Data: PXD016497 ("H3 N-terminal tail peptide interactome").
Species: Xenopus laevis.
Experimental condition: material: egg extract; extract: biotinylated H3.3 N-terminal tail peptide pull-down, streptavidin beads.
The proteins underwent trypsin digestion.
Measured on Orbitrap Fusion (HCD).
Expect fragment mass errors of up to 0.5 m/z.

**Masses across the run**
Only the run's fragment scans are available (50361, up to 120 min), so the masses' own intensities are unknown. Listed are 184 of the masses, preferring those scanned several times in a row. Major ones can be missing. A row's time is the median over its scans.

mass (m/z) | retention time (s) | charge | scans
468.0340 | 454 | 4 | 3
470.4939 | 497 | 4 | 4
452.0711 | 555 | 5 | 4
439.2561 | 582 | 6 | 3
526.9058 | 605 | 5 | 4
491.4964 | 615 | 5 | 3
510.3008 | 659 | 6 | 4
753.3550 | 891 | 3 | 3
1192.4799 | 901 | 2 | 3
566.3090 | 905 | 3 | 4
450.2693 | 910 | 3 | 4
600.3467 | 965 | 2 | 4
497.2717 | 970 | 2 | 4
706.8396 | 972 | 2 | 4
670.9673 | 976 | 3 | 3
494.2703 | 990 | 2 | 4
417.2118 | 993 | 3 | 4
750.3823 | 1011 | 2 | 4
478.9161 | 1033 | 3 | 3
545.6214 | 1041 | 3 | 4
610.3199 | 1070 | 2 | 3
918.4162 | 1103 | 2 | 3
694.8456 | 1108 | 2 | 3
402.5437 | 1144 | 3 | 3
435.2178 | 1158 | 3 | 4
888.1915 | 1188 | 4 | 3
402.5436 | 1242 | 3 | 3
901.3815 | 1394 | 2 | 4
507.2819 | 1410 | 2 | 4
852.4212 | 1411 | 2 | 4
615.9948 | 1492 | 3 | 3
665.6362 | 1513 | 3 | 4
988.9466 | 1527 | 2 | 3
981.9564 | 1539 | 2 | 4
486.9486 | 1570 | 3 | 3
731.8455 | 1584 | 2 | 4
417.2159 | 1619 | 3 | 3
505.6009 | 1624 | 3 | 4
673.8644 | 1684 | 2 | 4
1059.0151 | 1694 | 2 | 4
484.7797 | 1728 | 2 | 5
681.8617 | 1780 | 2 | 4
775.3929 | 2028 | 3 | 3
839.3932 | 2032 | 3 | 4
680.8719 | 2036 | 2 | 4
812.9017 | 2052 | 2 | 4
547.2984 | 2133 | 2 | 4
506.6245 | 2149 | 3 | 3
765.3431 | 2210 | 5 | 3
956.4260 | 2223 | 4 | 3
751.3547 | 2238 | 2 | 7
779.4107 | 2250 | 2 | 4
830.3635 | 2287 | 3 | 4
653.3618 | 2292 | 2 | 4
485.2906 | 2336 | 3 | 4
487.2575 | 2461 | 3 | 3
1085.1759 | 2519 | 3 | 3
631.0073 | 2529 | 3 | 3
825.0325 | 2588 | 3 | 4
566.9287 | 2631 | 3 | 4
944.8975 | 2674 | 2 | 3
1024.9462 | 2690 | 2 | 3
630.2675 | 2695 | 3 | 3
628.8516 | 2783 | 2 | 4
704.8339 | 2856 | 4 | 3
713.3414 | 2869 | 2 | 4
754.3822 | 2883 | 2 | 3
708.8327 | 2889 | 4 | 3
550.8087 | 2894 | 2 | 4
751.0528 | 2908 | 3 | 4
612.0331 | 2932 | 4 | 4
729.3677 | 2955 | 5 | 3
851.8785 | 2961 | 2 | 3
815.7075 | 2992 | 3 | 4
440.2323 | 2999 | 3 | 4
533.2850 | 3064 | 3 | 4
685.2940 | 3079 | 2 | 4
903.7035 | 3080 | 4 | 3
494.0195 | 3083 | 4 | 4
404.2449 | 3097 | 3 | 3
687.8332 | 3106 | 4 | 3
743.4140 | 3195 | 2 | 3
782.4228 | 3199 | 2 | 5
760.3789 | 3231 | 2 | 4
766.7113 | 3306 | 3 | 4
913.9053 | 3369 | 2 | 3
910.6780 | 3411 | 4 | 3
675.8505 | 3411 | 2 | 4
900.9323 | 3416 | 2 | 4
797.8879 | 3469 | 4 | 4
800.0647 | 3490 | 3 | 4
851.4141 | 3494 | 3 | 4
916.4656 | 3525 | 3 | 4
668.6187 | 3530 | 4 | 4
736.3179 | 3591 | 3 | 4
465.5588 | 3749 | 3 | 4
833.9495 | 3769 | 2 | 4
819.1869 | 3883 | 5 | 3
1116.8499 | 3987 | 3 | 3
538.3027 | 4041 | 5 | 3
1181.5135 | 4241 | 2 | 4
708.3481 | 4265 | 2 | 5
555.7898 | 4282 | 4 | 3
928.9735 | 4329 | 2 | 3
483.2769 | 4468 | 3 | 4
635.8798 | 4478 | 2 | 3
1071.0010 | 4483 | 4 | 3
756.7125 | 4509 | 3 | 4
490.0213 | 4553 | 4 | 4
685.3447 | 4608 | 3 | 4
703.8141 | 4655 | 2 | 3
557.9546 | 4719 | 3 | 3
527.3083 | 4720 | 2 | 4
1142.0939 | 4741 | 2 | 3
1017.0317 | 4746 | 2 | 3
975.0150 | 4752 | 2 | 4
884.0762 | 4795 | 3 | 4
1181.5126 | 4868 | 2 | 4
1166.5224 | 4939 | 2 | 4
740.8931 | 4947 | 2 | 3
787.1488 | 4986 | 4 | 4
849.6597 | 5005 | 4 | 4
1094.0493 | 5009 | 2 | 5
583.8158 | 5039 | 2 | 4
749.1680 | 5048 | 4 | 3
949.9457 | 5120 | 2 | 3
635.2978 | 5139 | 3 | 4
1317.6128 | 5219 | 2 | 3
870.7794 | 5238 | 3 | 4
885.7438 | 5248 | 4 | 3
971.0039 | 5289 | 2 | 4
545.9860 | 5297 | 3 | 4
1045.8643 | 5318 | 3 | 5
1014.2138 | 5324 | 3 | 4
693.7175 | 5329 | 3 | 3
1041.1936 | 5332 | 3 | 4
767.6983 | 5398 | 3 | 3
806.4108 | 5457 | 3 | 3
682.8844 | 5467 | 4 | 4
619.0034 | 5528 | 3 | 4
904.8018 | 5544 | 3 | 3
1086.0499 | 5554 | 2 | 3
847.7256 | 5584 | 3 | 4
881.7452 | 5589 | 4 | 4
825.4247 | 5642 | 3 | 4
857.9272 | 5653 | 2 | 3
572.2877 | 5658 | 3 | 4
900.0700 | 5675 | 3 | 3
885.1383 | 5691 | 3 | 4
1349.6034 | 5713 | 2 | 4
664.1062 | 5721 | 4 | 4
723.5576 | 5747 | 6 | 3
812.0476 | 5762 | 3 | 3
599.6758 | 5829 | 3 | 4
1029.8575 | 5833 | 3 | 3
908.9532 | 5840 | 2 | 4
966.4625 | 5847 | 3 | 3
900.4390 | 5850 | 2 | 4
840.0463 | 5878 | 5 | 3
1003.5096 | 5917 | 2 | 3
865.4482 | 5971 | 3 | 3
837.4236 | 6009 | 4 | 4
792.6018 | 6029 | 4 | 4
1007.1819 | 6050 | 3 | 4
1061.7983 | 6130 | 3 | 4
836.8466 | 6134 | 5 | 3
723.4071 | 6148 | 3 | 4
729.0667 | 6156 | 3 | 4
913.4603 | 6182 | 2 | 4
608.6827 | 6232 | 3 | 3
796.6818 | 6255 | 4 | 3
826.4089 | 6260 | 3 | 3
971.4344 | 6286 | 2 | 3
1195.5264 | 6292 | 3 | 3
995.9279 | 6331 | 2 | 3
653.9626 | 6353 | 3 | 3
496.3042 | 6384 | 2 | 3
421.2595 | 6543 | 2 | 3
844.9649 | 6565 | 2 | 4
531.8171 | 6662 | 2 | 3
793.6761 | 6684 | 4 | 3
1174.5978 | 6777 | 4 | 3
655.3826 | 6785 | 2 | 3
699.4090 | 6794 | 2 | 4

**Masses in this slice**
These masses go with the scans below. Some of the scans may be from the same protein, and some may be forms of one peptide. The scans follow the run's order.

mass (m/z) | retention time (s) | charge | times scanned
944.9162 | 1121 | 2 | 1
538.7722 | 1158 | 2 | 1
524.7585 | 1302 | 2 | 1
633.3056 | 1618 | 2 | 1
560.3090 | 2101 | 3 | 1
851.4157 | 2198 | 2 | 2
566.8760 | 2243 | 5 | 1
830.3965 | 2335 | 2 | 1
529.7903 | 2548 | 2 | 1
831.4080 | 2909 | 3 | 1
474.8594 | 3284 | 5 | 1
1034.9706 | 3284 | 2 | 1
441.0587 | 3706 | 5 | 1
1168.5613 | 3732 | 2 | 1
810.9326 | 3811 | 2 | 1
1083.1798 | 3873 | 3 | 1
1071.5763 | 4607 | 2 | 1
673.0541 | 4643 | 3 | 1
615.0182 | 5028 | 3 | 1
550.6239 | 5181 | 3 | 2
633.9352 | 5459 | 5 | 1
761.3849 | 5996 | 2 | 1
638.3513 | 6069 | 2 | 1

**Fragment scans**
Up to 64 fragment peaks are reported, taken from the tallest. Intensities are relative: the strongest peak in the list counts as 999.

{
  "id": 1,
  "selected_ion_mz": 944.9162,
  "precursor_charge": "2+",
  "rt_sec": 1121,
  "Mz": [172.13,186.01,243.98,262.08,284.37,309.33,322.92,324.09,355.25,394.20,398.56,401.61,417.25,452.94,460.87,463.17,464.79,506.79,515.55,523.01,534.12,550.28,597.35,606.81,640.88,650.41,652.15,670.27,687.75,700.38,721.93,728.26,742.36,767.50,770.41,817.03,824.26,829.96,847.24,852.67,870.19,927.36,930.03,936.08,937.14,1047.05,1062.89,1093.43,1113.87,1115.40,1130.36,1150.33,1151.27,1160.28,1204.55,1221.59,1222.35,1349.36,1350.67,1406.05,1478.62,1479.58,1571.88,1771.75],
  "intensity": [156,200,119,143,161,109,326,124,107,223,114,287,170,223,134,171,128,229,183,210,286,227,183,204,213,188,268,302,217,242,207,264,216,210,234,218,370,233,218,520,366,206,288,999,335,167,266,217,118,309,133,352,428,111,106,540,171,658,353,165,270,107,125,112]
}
Sequence: QGPGAEGAAGDEESVAGGSSR
Certainty: confident, 99%
Annotated peaks:
186.01 b2
243.98 y2-H2O
262.08 y2
322.92 b4-NH3
394.20 b5-NH3
463.17 y5
523.01 b6-NH3
534.12 y6
597.35 b7
852.67 y19++
936.08 prec-H2O++
1093.43 y11
1150.33 y12
1151.27 b13-H2O
1221.59 y13
1349.36 y15
1478.62 y16
1479.58 y16 13C

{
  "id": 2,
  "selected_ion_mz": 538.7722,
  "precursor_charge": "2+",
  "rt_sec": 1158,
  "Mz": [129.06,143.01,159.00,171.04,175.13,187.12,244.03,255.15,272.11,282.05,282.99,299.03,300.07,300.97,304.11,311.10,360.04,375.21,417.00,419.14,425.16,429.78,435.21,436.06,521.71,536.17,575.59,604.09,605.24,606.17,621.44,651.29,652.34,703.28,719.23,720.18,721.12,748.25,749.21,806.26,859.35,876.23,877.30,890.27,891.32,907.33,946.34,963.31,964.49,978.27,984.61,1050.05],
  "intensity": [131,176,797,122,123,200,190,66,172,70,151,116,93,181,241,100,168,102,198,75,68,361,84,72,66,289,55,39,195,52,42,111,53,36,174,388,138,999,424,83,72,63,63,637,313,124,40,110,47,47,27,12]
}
Sequence: LSQPDTYPR
Certainty: confident, 99%
Annotated peaks:
175.13 y1
255.15 y2-NH3
272.11 y2
300.97 a3
311.10 b3-H2O
429.78 y7-H2O++
435.21 y3
536.17 y4
651.29 y5
652.34 y5 13C
748.25 y6
749.21 y6 13C
859.35 y7-NH3
876.23 y7
946.34 y8-NH3
963.31 y8
964.49 y8 13C

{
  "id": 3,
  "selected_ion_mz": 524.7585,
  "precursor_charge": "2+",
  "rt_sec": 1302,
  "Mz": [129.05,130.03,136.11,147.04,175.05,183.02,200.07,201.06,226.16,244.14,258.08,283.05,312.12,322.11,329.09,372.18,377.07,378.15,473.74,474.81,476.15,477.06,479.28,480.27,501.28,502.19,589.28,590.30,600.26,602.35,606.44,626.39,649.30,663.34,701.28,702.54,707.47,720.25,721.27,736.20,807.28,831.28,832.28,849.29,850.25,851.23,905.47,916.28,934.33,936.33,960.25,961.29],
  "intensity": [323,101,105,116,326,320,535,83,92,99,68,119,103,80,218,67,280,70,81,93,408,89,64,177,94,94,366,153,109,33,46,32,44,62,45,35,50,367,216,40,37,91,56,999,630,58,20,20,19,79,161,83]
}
Sequence: AQEMLVSDR
Certainty: confident, 99%
Annotated peaks:
175.05 y1
183.02 b2-NH3
200.07 b2
312.12 b3-NH3
329.09 b3
377.07 y3
378.15 y3 13C
476.15 y4
477.06 y4 13C
480.27 y8-H2O++
589.28 y5
590.30 y5 13C
720.25 y6
721.27 y6 13C
831.28 y7-H2O
849.29 y7
850.25 y7 13C

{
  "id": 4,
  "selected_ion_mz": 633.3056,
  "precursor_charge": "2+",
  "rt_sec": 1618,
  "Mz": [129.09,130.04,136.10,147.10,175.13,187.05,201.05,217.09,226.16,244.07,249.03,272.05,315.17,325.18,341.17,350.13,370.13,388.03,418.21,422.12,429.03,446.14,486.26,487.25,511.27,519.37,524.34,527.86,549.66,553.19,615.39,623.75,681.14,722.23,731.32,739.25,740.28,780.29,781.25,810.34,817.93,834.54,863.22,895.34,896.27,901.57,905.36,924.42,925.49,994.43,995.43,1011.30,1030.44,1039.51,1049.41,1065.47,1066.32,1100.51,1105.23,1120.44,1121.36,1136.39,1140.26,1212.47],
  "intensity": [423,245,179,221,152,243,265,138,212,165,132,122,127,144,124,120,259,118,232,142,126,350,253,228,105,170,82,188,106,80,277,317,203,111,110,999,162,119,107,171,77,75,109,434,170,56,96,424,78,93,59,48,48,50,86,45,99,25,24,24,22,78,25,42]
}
Sequence: EAAVDVMQSSTK
Certainty: confident, 98%
Annotated peaks:
129.09 y1-H2O
147.10 y1
201.05 b2
244.07 a3
272.05 b3
341.17 y6++
422.12 y4
486.26 b5
681.14 y6
780.29 y7
895.34 y8
896.27 y8 13C
994.43 y9
995.43 y9 13C
1065.47 y10
1136.39 y11

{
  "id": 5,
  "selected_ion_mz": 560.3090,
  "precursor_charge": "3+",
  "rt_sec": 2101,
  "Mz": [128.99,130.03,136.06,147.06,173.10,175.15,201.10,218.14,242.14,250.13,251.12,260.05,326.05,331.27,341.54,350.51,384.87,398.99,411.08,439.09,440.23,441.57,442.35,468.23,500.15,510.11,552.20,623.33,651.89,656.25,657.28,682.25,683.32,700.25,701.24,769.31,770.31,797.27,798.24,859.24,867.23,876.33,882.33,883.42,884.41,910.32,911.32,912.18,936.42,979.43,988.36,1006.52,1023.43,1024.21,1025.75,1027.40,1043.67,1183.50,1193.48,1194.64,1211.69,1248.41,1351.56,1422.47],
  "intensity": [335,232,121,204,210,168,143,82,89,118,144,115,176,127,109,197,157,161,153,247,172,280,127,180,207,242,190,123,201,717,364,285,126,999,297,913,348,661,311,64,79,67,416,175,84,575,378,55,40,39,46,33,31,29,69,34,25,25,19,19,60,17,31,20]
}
Sequence: AELRDDPIISTHLAK
Certainty: confident, 99%
Annotated peaks:
128.99 y1-H2O
147.06 y1
201.10 b2 or y2-NH3
218.14 y2
331.27 y3
350.51 b6++
398.99 b7++
441.57 y8++
468.23 y4
552.20 y5-NH3
656.25 y6
657.28 y6 13C
682.25 b6-H2O
700.25 b6
701.24 b6 13C
769.31 y7
770.31 y7 13C
797.27 b7
798.24 b7 13C
882.33 y8
883.42 y8 13C
910.32 b8
911.32 b8 13C
979.43 y9
1023.43 b9
1183.50 a11
1193.48 b11-H2O
1211.69 b11

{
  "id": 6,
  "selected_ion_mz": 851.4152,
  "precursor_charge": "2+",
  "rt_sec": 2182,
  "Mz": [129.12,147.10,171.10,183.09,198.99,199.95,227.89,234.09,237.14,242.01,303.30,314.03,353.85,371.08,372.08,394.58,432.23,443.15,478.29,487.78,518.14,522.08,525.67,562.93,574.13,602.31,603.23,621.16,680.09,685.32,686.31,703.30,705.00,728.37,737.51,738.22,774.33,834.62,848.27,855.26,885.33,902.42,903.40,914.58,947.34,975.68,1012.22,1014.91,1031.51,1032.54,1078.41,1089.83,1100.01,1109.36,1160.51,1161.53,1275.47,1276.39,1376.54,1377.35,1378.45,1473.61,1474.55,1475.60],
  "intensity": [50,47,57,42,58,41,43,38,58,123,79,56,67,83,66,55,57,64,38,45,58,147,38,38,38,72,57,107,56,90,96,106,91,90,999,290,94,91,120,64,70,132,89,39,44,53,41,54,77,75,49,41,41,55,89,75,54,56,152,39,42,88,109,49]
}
Sequence: LQAQQDAVNIVC(+47.98)HSK
Certainty: probable, 90%
Annotated peaks:
147.10 y1
234.09 y2
242.01 b2
371.08 y3
522.08 y4
621.16 y5
686.31 y12-H2O++
738.22 b7-NH3
848.27 y7
947.34 y8

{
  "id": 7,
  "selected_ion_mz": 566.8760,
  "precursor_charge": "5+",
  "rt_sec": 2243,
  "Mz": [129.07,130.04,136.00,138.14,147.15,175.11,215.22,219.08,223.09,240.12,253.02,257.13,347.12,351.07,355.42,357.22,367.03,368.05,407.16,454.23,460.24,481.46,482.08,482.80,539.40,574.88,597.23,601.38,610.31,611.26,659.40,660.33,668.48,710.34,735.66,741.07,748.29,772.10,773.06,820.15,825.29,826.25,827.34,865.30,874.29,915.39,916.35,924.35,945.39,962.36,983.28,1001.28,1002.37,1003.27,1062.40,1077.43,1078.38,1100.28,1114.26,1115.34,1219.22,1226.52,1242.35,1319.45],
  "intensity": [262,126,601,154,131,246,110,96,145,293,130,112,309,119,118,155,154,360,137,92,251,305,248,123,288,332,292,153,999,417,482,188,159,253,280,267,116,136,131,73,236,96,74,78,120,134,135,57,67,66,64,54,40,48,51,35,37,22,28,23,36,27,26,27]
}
Sequence: QQQLEAENHEQYIAADHDLHIATR
Certainty: confident, 99%
Annotated peaks:
136.00 imm Y
175.11 y1
240.12 b2-NH3
257.13 b2
347.12 y3
367.03 b3-H2O
368.05 b3-NH3
460.24 y4
539.40 y9++
574.88 y10++
597.23 y5
610.31 y11++
659.40 b11-H2O++
668.48 b11++
710.34 y6
735.66 y19+++
748.29 y13++
825.29 y7
826.25 y7 13C
827.34 b7
924.35 b8-NH3
962.36 y8
1003.27 b17++
1077.43 y9
1078.38 b9
1319.45 b23-H2O++

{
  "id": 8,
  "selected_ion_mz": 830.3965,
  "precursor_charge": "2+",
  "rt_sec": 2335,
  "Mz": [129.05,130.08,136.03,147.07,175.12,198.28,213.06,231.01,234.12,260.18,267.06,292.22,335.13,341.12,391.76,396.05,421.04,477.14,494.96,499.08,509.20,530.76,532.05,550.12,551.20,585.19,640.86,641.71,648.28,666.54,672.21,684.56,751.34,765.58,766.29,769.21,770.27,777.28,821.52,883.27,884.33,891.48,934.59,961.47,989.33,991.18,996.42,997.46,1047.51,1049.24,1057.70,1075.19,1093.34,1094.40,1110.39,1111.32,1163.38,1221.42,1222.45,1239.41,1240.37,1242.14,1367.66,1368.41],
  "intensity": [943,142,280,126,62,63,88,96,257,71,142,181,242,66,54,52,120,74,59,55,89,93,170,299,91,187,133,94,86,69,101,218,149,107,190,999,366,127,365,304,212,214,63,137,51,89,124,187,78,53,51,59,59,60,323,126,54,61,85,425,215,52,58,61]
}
Sequence: (+42.01)-SYKENLNPSSYTSK
Certainty: confident, 99%
Annotated peaks:
129.05 y1-H2O
136.03 imm Y
147.07 y1
234.12 y2
335.13 y3
421.04 b3
532.05 b4-H2O
550.12 b4
551.20 b4 13C
585.19 y5
672.21 y6
684.56 y12++
751.34 y7-H2O
769.21 y7
770.27 y7 13C
777.28 b6
821.52 prec-H2O++
883.27 y8
884.33 y8 13C
891.48 b7
996.42 y9
1047.51 a9
1075.19 b9
1093.34 y10-NH3
1110.39 y10
1111.32 y10 13C
1221.42 y11-H2O
1222.45 y11-NH3
1239.41 y11
1240.37 y11 13C
1367.66 y12

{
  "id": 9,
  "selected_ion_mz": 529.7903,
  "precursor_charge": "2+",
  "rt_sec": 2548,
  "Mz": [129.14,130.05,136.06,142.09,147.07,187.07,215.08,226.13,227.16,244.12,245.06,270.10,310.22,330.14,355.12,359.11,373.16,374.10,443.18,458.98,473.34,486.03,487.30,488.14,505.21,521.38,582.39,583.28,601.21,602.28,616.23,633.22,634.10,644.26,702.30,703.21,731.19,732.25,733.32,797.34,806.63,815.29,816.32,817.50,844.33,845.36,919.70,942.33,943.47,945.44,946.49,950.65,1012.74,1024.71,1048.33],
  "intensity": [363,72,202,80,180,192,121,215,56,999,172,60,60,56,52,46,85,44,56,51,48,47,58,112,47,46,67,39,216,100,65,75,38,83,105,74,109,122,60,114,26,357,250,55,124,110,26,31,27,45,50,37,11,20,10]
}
Sequence: LTLDEKDPK
Certainty: confident, 99%
Annotated peaks:
129.14 y1-H2O
147.07 y1
187.07 a2
215.08 b2
226.13 y2-H2O
244.12 y2
310.22 b3-H2O
359.11 y3
443.18 b4
473.34 y8++
487.30 y4
616.23 y5
731.19 y6
797.34 b7-H2O
815.29 b7
844.33 y7
945.44 y8

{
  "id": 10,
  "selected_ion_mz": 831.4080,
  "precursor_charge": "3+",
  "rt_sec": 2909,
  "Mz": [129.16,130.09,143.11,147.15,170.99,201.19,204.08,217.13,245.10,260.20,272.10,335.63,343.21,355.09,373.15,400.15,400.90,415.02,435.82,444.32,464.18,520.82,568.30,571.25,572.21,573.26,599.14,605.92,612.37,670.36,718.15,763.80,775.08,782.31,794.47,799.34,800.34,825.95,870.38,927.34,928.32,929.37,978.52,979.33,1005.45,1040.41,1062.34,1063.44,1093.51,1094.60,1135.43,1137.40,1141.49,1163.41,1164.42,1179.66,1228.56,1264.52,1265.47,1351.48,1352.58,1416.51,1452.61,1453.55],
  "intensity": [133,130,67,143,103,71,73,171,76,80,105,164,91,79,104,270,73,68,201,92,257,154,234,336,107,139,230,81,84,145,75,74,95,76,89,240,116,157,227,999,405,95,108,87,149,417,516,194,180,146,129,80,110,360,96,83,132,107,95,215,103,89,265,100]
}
Sequence: RAAAASAAEAGITSTTGDDSDEALLK
Certainty: confident, 99%
Annotated peaks:
147.15 y1
260.20 y2
335.63 b8++
355.09 y3-H2O
373.15 y3
400.15 b9++
435.82 b10++
444.32 y4
464.18 b11++
520.82 b12++
571.25 b13++
573.26 y5
599.14 b7
605.92 b14-H2O++
670.36 b8
782.31 b9-NH3
799.34 b9
800.34 b9 13C
870.38 b10
927.34 b11
928.32 b11 13C
1005.45 y9
1040.41 b12
1062.34 y10
1063.44 y10 13C
1141.49 b13
1163.41 y11
1164.42 y11 13C
1228.56 b14
1264.52 y12
1265.47 y12 13C
1351.48 y13
1352.58 y13 13C
1452.61 y14
1453.55 y14 13C

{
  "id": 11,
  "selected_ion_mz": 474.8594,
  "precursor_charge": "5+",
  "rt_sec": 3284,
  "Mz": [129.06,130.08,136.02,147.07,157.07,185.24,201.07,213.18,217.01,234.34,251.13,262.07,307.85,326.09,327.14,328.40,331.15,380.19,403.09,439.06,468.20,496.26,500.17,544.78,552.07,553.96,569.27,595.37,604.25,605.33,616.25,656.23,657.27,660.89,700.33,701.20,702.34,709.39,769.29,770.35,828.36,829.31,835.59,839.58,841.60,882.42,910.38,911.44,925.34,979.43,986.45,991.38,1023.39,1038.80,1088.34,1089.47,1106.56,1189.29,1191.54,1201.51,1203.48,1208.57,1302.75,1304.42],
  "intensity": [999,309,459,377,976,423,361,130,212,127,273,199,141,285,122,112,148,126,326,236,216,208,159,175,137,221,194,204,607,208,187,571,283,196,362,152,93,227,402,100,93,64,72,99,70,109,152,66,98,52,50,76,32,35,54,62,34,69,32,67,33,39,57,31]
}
Against scan 5, this peptide measures about 691.36 Da heavier. Recurring here: scan 5's y1, y3, y4, y6, y7, y8 and y9.
Sequence: ALTDYKAELRDDPIISTHLAK
Certainty: confident, 99%
Annotated peaks:
129.06 y1-H2O
136.02 imm Y
147.07 y1
157.07 a2
185.24 b2
201.07 b4++ or y2-NH3
331.15 y3
468.20 y4
569.27 y5
656.23 y6
657.27 y6 13C
769.29 y7
770.35 y7 13C
882.42 y8
979.43 y9
1191.54 y11-H2O

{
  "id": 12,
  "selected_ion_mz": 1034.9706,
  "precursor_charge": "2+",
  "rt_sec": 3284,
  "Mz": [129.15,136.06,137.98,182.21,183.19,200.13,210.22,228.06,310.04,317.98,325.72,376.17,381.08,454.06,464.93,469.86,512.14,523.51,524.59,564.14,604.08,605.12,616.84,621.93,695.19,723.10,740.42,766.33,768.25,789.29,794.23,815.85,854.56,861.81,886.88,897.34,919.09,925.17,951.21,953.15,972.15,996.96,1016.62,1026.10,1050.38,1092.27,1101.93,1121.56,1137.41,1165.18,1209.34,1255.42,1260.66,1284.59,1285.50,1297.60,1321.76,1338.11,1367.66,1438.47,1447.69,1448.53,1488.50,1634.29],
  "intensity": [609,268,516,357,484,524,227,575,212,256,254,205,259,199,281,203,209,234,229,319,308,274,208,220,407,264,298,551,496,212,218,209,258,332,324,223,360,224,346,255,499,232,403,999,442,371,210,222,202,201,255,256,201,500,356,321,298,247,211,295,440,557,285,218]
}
Sequence: QVSSGYYYANGIAMSTDNK
Certainty: confident, 99%
Annotated peaks:
129.15 y1-H2O
136.06 imm Y
200.13 a2
210.22 b2-H2O
228.06 b2
376.17 y3
564.14 y5
604.08 b6-H2O
695.19 y6
766.33 y7
768.25 b7-NH3
1026.10 prec-H2O++
1050.38 y10
1121.56 y11
1284.59 y12
1285.50 y12 13C
1447.69 y13
1488.50 b14-NH3

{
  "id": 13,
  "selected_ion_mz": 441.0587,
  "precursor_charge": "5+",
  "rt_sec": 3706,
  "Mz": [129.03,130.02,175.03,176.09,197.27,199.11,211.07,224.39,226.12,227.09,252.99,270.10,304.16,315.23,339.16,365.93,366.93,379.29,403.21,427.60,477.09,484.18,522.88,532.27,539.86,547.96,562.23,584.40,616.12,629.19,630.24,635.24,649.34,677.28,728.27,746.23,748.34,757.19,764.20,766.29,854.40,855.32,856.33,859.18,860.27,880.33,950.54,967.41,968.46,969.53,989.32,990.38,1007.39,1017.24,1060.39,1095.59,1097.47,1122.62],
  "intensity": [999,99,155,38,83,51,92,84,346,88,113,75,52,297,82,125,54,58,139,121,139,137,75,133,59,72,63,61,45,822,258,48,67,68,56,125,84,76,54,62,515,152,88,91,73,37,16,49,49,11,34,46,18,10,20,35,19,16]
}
Sequence: VQIDHISSLIKLPKPEVER
Certainty: confident, 99%
Annotated peaks:
175.03 y1
211.07 b2-NH3
304.16 y2
315.23 y5++
365.93 y9+++
379.29 y6++
403.21 y3
427.60 y7++
484.18 y8++
532.27 y4
629.19 y5
630.24 y5 13C
748.34 y13++
854.40 y7
855.32 y7 13C
880.33 b8
967.41 y8
1095.59 y9

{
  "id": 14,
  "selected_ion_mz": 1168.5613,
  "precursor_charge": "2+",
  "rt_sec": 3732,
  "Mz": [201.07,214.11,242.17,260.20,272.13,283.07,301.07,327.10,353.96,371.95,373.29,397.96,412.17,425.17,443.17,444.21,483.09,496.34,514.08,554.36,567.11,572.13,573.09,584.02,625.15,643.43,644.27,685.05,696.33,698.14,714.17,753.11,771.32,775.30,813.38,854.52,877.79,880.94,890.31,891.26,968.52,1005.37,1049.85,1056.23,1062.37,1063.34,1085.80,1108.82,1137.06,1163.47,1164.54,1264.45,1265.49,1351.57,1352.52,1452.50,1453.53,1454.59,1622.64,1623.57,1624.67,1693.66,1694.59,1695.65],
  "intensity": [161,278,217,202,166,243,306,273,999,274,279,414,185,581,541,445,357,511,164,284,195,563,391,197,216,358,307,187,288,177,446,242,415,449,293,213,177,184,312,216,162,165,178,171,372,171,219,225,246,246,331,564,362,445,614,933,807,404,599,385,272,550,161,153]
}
Relative to scan 10, the neutral mass is about 156.09 Da lighter. The peaks in common include scan 10's y3, y4, y9, y10, y11, y12, y13 and y14. Moved by the same mass: that scan's b7 to 443.17 (b6 here), b8 to 514.08 (b7 here), b10 to 714.17 (b9 here), b11 to 771.32 (b10 here).
Sequence: AAAASAAEAGITSTTGDDSDEALLK
Certainty: confident, 98%
Annotated peaks:
214.11 b3
260.20 y2
353.96 b5-H2O
371.95 b5
373.29 y3
425.17 b6-H2O
443.17 b6
444.21 y4
514.08 b7
625.15 b8-H2O
696.33 b9-H2O
714.17 b9
753.11 b10-H2O
771.32 b10
775.30 y7
890.31 y8
891.26 y8 13C
1005.37 y9
1062.37 y10
1063.34 y10 13C
1163.47 y11
1264.45 y12
1265.49 y12 13C
1351.57 y13
1452.50 y14
1453.53 y14 13C
1622.64 y16
1623.57 y16 13C
1693.66 y17
1694.59 y17 13C

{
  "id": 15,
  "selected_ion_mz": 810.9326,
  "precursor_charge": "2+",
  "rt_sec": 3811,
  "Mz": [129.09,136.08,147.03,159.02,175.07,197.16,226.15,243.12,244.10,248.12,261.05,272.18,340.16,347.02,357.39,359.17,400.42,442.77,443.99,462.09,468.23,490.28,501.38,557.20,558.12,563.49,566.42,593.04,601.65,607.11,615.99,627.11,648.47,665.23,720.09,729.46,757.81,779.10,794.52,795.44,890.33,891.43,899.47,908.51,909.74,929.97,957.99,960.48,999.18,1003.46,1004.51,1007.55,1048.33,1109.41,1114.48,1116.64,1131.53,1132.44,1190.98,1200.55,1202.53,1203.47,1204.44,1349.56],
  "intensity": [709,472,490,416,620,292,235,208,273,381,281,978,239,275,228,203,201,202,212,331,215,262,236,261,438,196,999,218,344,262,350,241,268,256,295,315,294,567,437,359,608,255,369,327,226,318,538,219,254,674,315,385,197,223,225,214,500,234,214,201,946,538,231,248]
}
Sequence: SALFAQLNQGETITK
Certainty: confident, 99%
Annotated peaks:
129.09 y1-H2O
147.03 y1
159.02 b2
244.10 a3
248.12 y2
272.18 b3
462.09 y4
490.28 b5
557.20 y10-H2O++
566.42 y10++
601.65 y11++
648.47 y6
890.33 y8
891.43 y8 13C
1003.46 y9
1004.51 y9 13C
1114.48 y10-NH3
1131.53 y10
1132.44 y10 13C
1202.53 y11
1203.47 y11 13C
1349.56 y12

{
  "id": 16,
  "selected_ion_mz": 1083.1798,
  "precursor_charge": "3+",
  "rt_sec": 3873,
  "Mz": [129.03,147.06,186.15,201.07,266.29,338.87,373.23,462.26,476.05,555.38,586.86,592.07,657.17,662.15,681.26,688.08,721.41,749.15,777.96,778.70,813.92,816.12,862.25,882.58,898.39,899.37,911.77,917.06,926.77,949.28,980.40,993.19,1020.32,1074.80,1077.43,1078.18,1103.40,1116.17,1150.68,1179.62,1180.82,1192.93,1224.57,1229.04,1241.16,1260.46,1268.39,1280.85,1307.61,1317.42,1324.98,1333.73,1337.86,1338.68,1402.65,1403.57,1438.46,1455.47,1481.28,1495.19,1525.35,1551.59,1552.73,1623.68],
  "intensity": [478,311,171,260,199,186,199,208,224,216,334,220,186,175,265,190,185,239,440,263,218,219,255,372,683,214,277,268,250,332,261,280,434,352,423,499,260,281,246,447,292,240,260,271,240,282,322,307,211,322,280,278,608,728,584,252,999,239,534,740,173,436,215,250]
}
Sequence: (-17.03)-QEEEARRATAASAAEAGITSTTGDDSDEALLK
Certainty: probable, 90%
Annotated peaks:
129.03 y1-H2O
147.06 y1
373.23 y3
555.38 y5-H2O
662.15 b20+++
777.96 b15++
882.58 b7
898.39 b18++
949.28 b19++
1077.43 prec-H2O+++
1179.62 b24++
1280.85 b26++
1333.73 y13-H2O
1337.86 b27++
1402.65 b28++
1438.46 b29++
1551.59 b31++

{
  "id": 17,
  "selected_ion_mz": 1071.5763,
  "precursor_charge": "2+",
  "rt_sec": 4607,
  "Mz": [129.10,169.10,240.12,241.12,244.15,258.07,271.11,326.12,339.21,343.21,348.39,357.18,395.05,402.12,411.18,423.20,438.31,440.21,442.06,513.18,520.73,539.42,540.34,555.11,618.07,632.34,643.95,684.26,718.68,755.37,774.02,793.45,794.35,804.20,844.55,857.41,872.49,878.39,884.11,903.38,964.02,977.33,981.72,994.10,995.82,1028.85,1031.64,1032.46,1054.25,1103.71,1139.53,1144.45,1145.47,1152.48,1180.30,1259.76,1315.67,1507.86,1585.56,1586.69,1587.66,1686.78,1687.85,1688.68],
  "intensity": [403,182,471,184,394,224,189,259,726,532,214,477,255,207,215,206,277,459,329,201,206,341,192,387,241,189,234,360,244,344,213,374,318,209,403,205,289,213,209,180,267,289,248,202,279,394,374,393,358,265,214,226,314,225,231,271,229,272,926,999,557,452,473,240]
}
Sequence: VGTVVTPDNDIYIAGGQVPVK
Certainty: confident, 99%
Annotated peaks:
129.10 a2
240.12 b3-H2O
258.07 b3
326.12 y3-NH3
339.21 b4-H2O
343.21 y3
357.18 b4
438.31 b5-H2O
442.06 y4
684.26 y7
755.37 y8
793.45 y15++
1031.64 y10
1144.45 y11
1259.76 y12
1585.56 y15
1586.69 y15 13C
1686.78 y16
1687.85 y16 13C

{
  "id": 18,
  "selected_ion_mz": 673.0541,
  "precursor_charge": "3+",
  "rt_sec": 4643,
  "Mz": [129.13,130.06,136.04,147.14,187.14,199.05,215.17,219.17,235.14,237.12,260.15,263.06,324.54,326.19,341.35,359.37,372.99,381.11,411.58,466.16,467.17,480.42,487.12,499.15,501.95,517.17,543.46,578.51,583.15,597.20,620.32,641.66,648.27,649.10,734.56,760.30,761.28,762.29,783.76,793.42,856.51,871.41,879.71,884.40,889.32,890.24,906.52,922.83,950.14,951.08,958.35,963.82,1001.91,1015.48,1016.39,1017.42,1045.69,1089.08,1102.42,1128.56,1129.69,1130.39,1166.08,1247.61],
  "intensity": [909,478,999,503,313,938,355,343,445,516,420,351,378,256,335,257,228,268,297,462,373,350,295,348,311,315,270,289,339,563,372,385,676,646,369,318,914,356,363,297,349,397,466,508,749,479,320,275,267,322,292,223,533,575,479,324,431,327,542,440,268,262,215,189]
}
Sequence: RYQEALQLGSQLLKELK
Certainty: confident, 99%
Annotated peaks:
136.04 imm Y
147.14 y1
260.15 y2
324.54 b5++
381.11 b6++
501.95 b8++
517.17 y4
648.27 b5
761.28 b6
762.29 b6 13C
871.41 y7
879.71 b15++
889.32 b7
890.24 b7 13C
958.35 y8
1015.48 y9
1128.56 y10
1129.69 y10 13C

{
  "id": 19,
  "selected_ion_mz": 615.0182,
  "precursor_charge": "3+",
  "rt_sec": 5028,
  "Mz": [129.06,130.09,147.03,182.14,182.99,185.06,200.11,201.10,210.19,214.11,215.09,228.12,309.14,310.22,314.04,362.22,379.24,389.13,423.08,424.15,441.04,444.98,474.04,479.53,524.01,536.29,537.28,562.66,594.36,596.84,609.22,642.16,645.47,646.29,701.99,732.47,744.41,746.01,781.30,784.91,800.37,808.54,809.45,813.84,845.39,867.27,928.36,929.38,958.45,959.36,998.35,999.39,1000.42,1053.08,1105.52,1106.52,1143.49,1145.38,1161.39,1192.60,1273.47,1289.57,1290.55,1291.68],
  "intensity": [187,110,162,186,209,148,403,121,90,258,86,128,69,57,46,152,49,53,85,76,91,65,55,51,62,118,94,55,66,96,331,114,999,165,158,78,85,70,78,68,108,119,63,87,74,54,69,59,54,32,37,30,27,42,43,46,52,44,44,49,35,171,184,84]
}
Sequence: QVVNIPSFIVRLDSQK
Certainty: confident, 99%
Annotated peaks:
129.06 y1-H2O
147.03 y1
200.11 a2
210.19 b2-H2O
228.12 b2
309.14 b3-H2O
362.22 y3
423.08 b4-H2O or y7++
441.04 b4
536.29 b5-H2O
596.84 y10++
609.22 prec-H2O+++
645.47 y11++
701.99 y12++
732.47 b13-H2O++
784.91 b14++
808.54 y14++
845.39 y7
958.45 y8
959.36 y8 13C
998.35 b9
1105.52 y9
1192.60 y10
1289.57 y11

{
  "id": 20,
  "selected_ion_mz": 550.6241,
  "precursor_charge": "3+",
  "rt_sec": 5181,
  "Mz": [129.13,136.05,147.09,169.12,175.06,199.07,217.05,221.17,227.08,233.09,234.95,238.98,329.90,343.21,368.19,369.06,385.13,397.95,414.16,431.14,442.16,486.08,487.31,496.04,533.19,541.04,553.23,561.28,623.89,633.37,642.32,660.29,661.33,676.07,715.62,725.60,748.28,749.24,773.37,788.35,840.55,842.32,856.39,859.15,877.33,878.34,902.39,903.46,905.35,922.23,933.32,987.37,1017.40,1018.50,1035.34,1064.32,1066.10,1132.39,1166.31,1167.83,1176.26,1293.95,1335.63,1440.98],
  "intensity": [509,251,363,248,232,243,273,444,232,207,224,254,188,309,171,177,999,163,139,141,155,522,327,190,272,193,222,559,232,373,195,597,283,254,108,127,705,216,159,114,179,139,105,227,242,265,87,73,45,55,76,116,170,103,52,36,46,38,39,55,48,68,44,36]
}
Sequence: KTMAEVLEDFTPIR
Certainty: confident, 99%
Annotated peaks:
175.06 y1
217.05 b4++
368.19 y3-NH3
385.13 y3
414.16 b4-H2O
486.08 y4
496.04 y8++
533.19 a5
561.28 b5
633.37 y5 or b11++
642.32 b6-H2O
660.29 b6
661.33 b6 13C
748.28 y6
749.24 y6 13C
773.37 b7
877.33 y7
902.39 b8
1017.40 b9
1018.50 b9 13C

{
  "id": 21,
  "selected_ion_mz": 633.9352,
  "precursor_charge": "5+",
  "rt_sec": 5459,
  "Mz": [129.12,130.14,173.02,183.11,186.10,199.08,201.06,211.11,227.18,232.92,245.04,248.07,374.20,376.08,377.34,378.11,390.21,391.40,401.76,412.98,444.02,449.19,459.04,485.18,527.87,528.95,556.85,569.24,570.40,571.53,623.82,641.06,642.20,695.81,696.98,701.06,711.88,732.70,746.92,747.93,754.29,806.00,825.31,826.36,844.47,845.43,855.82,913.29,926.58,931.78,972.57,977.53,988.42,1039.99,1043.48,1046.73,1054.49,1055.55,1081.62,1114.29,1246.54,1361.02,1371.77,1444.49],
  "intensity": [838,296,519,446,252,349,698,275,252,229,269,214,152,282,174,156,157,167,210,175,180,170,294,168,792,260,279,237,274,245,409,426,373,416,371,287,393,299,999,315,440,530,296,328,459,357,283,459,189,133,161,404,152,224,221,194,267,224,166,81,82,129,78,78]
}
Sequence: (+42.01)-SVFHQLAQQMEDVSGDRGVLKEVIRPGK
Certainty: confident, 99%
Annotated peaks:
129.12 y1-H2O
186.10 y2-H2O
201.06 a2
211.11 b2-H2O
376.08 b3
485.18 a4
570.40 y5
641.06 b5
695.81 y19+++
754.29 b6
806.00 y15++
825.31 b7
855.82 y16++
913.29 y17++
926.58 y8
977.53 y18++
988.42 b26+++
1043.48 y19++
1081.62 b9

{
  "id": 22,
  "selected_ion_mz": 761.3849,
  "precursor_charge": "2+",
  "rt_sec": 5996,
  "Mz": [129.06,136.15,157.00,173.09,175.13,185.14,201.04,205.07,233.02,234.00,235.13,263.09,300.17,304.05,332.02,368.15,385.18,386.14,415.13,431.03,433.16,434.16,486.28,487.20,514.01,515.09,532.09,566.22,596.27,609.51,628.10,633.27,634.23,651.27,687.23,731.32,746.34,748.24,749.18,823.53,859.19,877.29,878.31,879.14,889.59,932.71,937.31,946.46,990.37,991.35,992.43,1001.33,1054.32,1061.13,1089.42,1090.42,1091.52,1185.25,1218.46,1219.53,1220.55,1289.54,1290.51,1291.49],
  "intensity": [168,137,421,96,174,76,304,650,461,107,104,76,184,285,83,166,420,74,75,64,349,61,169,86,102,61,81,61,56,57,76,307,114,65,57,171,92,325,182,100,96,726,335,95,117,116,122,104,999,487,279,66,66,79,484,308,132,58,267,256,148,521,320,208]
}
Compared with scan 20, this peptide measures about 128.10 Da lighter. Shared peaks include scan 20's y1, y3, y4, y6 and y7. Moved by the same mass: scan 20's b5 to 433.16 (b4 here), b6 to 532.09 (b5 here).
Sequence: TMAEVLEDFTPIR
Certainty: confident, 99%
Annotated peaks:
157.00 y1-H2O
175.13 y1
205.07 a2
233.02 b2
304.05 b3
368.15 y3-NH3
385.18 y3
386.14 y3 13C
415.13 b4-H2O
433.16 b4
434.16 b4 13C
486.28 y4
514.01 b5-H2O
532.09 b5
633.27 y5
634.23 y5 13C
731.32 y6-NH3
748.24 y6
749.18 y6 13C
877.29 y7
878.31 y7 13C
990.37 y8
991.35 y8 13C
1089.42 y9
1090.42 y9 13C
1218.46 y10
1219.53 y10 13C
1289.54 y11
1290.51 y11 13C

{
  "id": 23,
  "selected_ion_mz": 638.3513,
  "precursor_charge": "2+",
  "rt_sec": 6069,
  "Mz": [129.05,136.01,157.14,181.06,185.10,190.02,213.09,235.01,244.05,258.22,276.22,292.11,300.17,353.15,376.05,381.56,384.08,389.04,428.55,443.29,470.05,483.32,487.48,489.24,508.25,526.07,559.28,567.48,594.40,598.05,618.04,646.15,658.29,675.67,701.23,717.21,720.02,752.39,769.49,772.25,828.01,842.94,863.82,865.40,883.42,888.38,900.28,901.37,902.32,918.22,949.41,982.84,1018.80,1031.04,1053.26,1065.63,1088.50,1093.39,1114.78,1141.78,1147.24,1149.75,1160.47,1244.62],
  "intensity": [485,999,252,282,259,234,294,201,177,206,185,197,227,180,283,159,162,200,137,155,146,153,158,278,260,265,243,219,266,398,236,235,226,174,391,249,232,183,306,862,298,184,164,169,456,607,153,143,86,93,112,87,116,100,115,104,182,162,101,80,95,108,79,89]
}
Sequence: (+42.01)-AVYQAAAGILEK
Certainty: confident, 99%
Annotated peaks:
129.05 y1-H2O
136.01 imm Y
185.10 a2
213.09 b2
276.22 y2
376.05 b3
389.04 y3
559.28 y5
646.15 b6
701.23 y7
717.21 b7
772.25 y8
883.42 y9-NH3
900.28 y9

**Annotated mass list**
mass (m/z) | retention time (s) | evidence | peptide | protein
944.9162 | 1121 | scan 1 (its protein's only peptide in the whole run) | QGPGAEGAAGDEESVAGGSSR | zfp91.L (rests on one peptide)
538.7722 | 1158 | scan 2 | LSQPDTYPR | Gem-associated protein 8 (A0A974DI17)
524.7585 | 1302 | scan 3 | AQEMLVSDR | PCI domain-containing protein (A0A974BSZ1)
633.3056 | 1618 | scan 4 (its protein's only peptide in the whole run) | EAAVDVMQSSTK | Chromatin assembly factor 1 subunit A (A0A974DZ97) (rests on one peptide)
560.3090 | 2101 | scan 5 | AELRDDPIISTHLAK | PCI domain-containing protein (A0A974BSZ1)
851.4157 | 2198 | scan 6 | LQAQQDAVNIVC(+47.98)HSK | Xrpn10c
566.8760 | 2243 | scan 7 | QQQLEAENHEQYIAADHDLHIATR | Gem-associated protein 8 (A0A974DI17)
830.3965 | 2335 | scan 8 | (+42.01)-SYKENLNPSSYTSK | aurkb-a
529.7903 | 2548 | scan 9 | LTLDEKDPK | rps9
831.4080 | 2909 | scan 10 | RAAAASAAEAGITSTTGDDSDEALLK | a variant or close relative of Xrpn10c
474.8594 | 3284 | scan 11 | ALTDYKAELRDDPIISTHLAK | PCI domain-containing protein (A0A974BSZ1)
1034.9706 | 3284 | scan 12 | QVSSGYYYANGIAMSTDNK | pon2.L
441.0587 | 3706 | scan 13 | VQIDHISSLIKLPKPEVER | PCI domain-containing protein (A0A974BSZ1)
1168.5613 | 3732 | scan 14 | AAAASAAEAGITSTTGDDSDEALLK | a variant or close relative of Xrpn10c
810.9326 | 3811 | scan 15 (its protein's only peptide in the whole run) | SALFAQLNQGETITK | cap2.L (rests on one peptide)
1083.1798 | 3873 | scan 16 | (-17.03)-QEEEARRATAASAAEAGITSTTGDDSDEALLK | Xrpn10c
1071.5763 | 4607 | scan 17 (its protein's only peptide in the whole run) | VGTVVTPDNDIYIAGGQVPVK | kbtbd2.L (rests on one peptide)
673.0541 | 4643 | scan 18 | RYQEALQLGSQLLKELK | PCI domain-containing protein (A0A974BSZ1)
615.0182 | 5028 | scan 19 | QVVNIPSFIVRLDSQK | rps9
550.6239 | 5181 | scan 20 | KTMAEVLEDFTPIR | ndufc2.S
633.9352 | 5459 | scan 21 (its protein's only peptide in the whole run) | (+42.01)-SVFHQLAQQMEDVSGDRGVLKEVIRPGK | fkbp6.L (rests on one peptide)
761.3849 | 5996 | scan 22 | TMAEVLEDFTPIR | ndufc2.S
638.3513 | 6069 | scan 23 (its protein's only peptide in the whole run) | (+42.01)-AVYQAAAGILEK | nsun5.L (rests on one peptide)

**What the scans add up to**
- Scans 2 and 7: 2 peptides of Gem-associated protein 8 (XELAEV_18015452mg, A0A974DI17). These scans cover residues 70-78 and 150-173 of its 232 residues.
- Scans 3, 5, 11, 13 and 18: 5 peptides of PCI domain-containing protein (XELAEV_18046070mg, A0A974BSZ1). These scans cover residues 12-20, 142-158, 305-325 and 345-363 of its 422 residues.
- Scans 6, 10, 14 and 16: 4 peptides of 26S proteasome non-ATPase regulatory subunit 4 (Xrpn10c, Q7ZTP3) or of its close relatives.
- Scans 9 and 19: 2 peptides of Small ribosomal subunit protein uS4 (rps9, Q7ZYU4). These scans cover residues 61-69 and 140-155 of its 194 residues.
- Scans 20 and 22: 2 peptides of NADH dehydrogenase [ubiquinone] 1 subunit C2 (ndufc2.S, A3KMU9). These scans cover residues 97-110 of its 110 residues.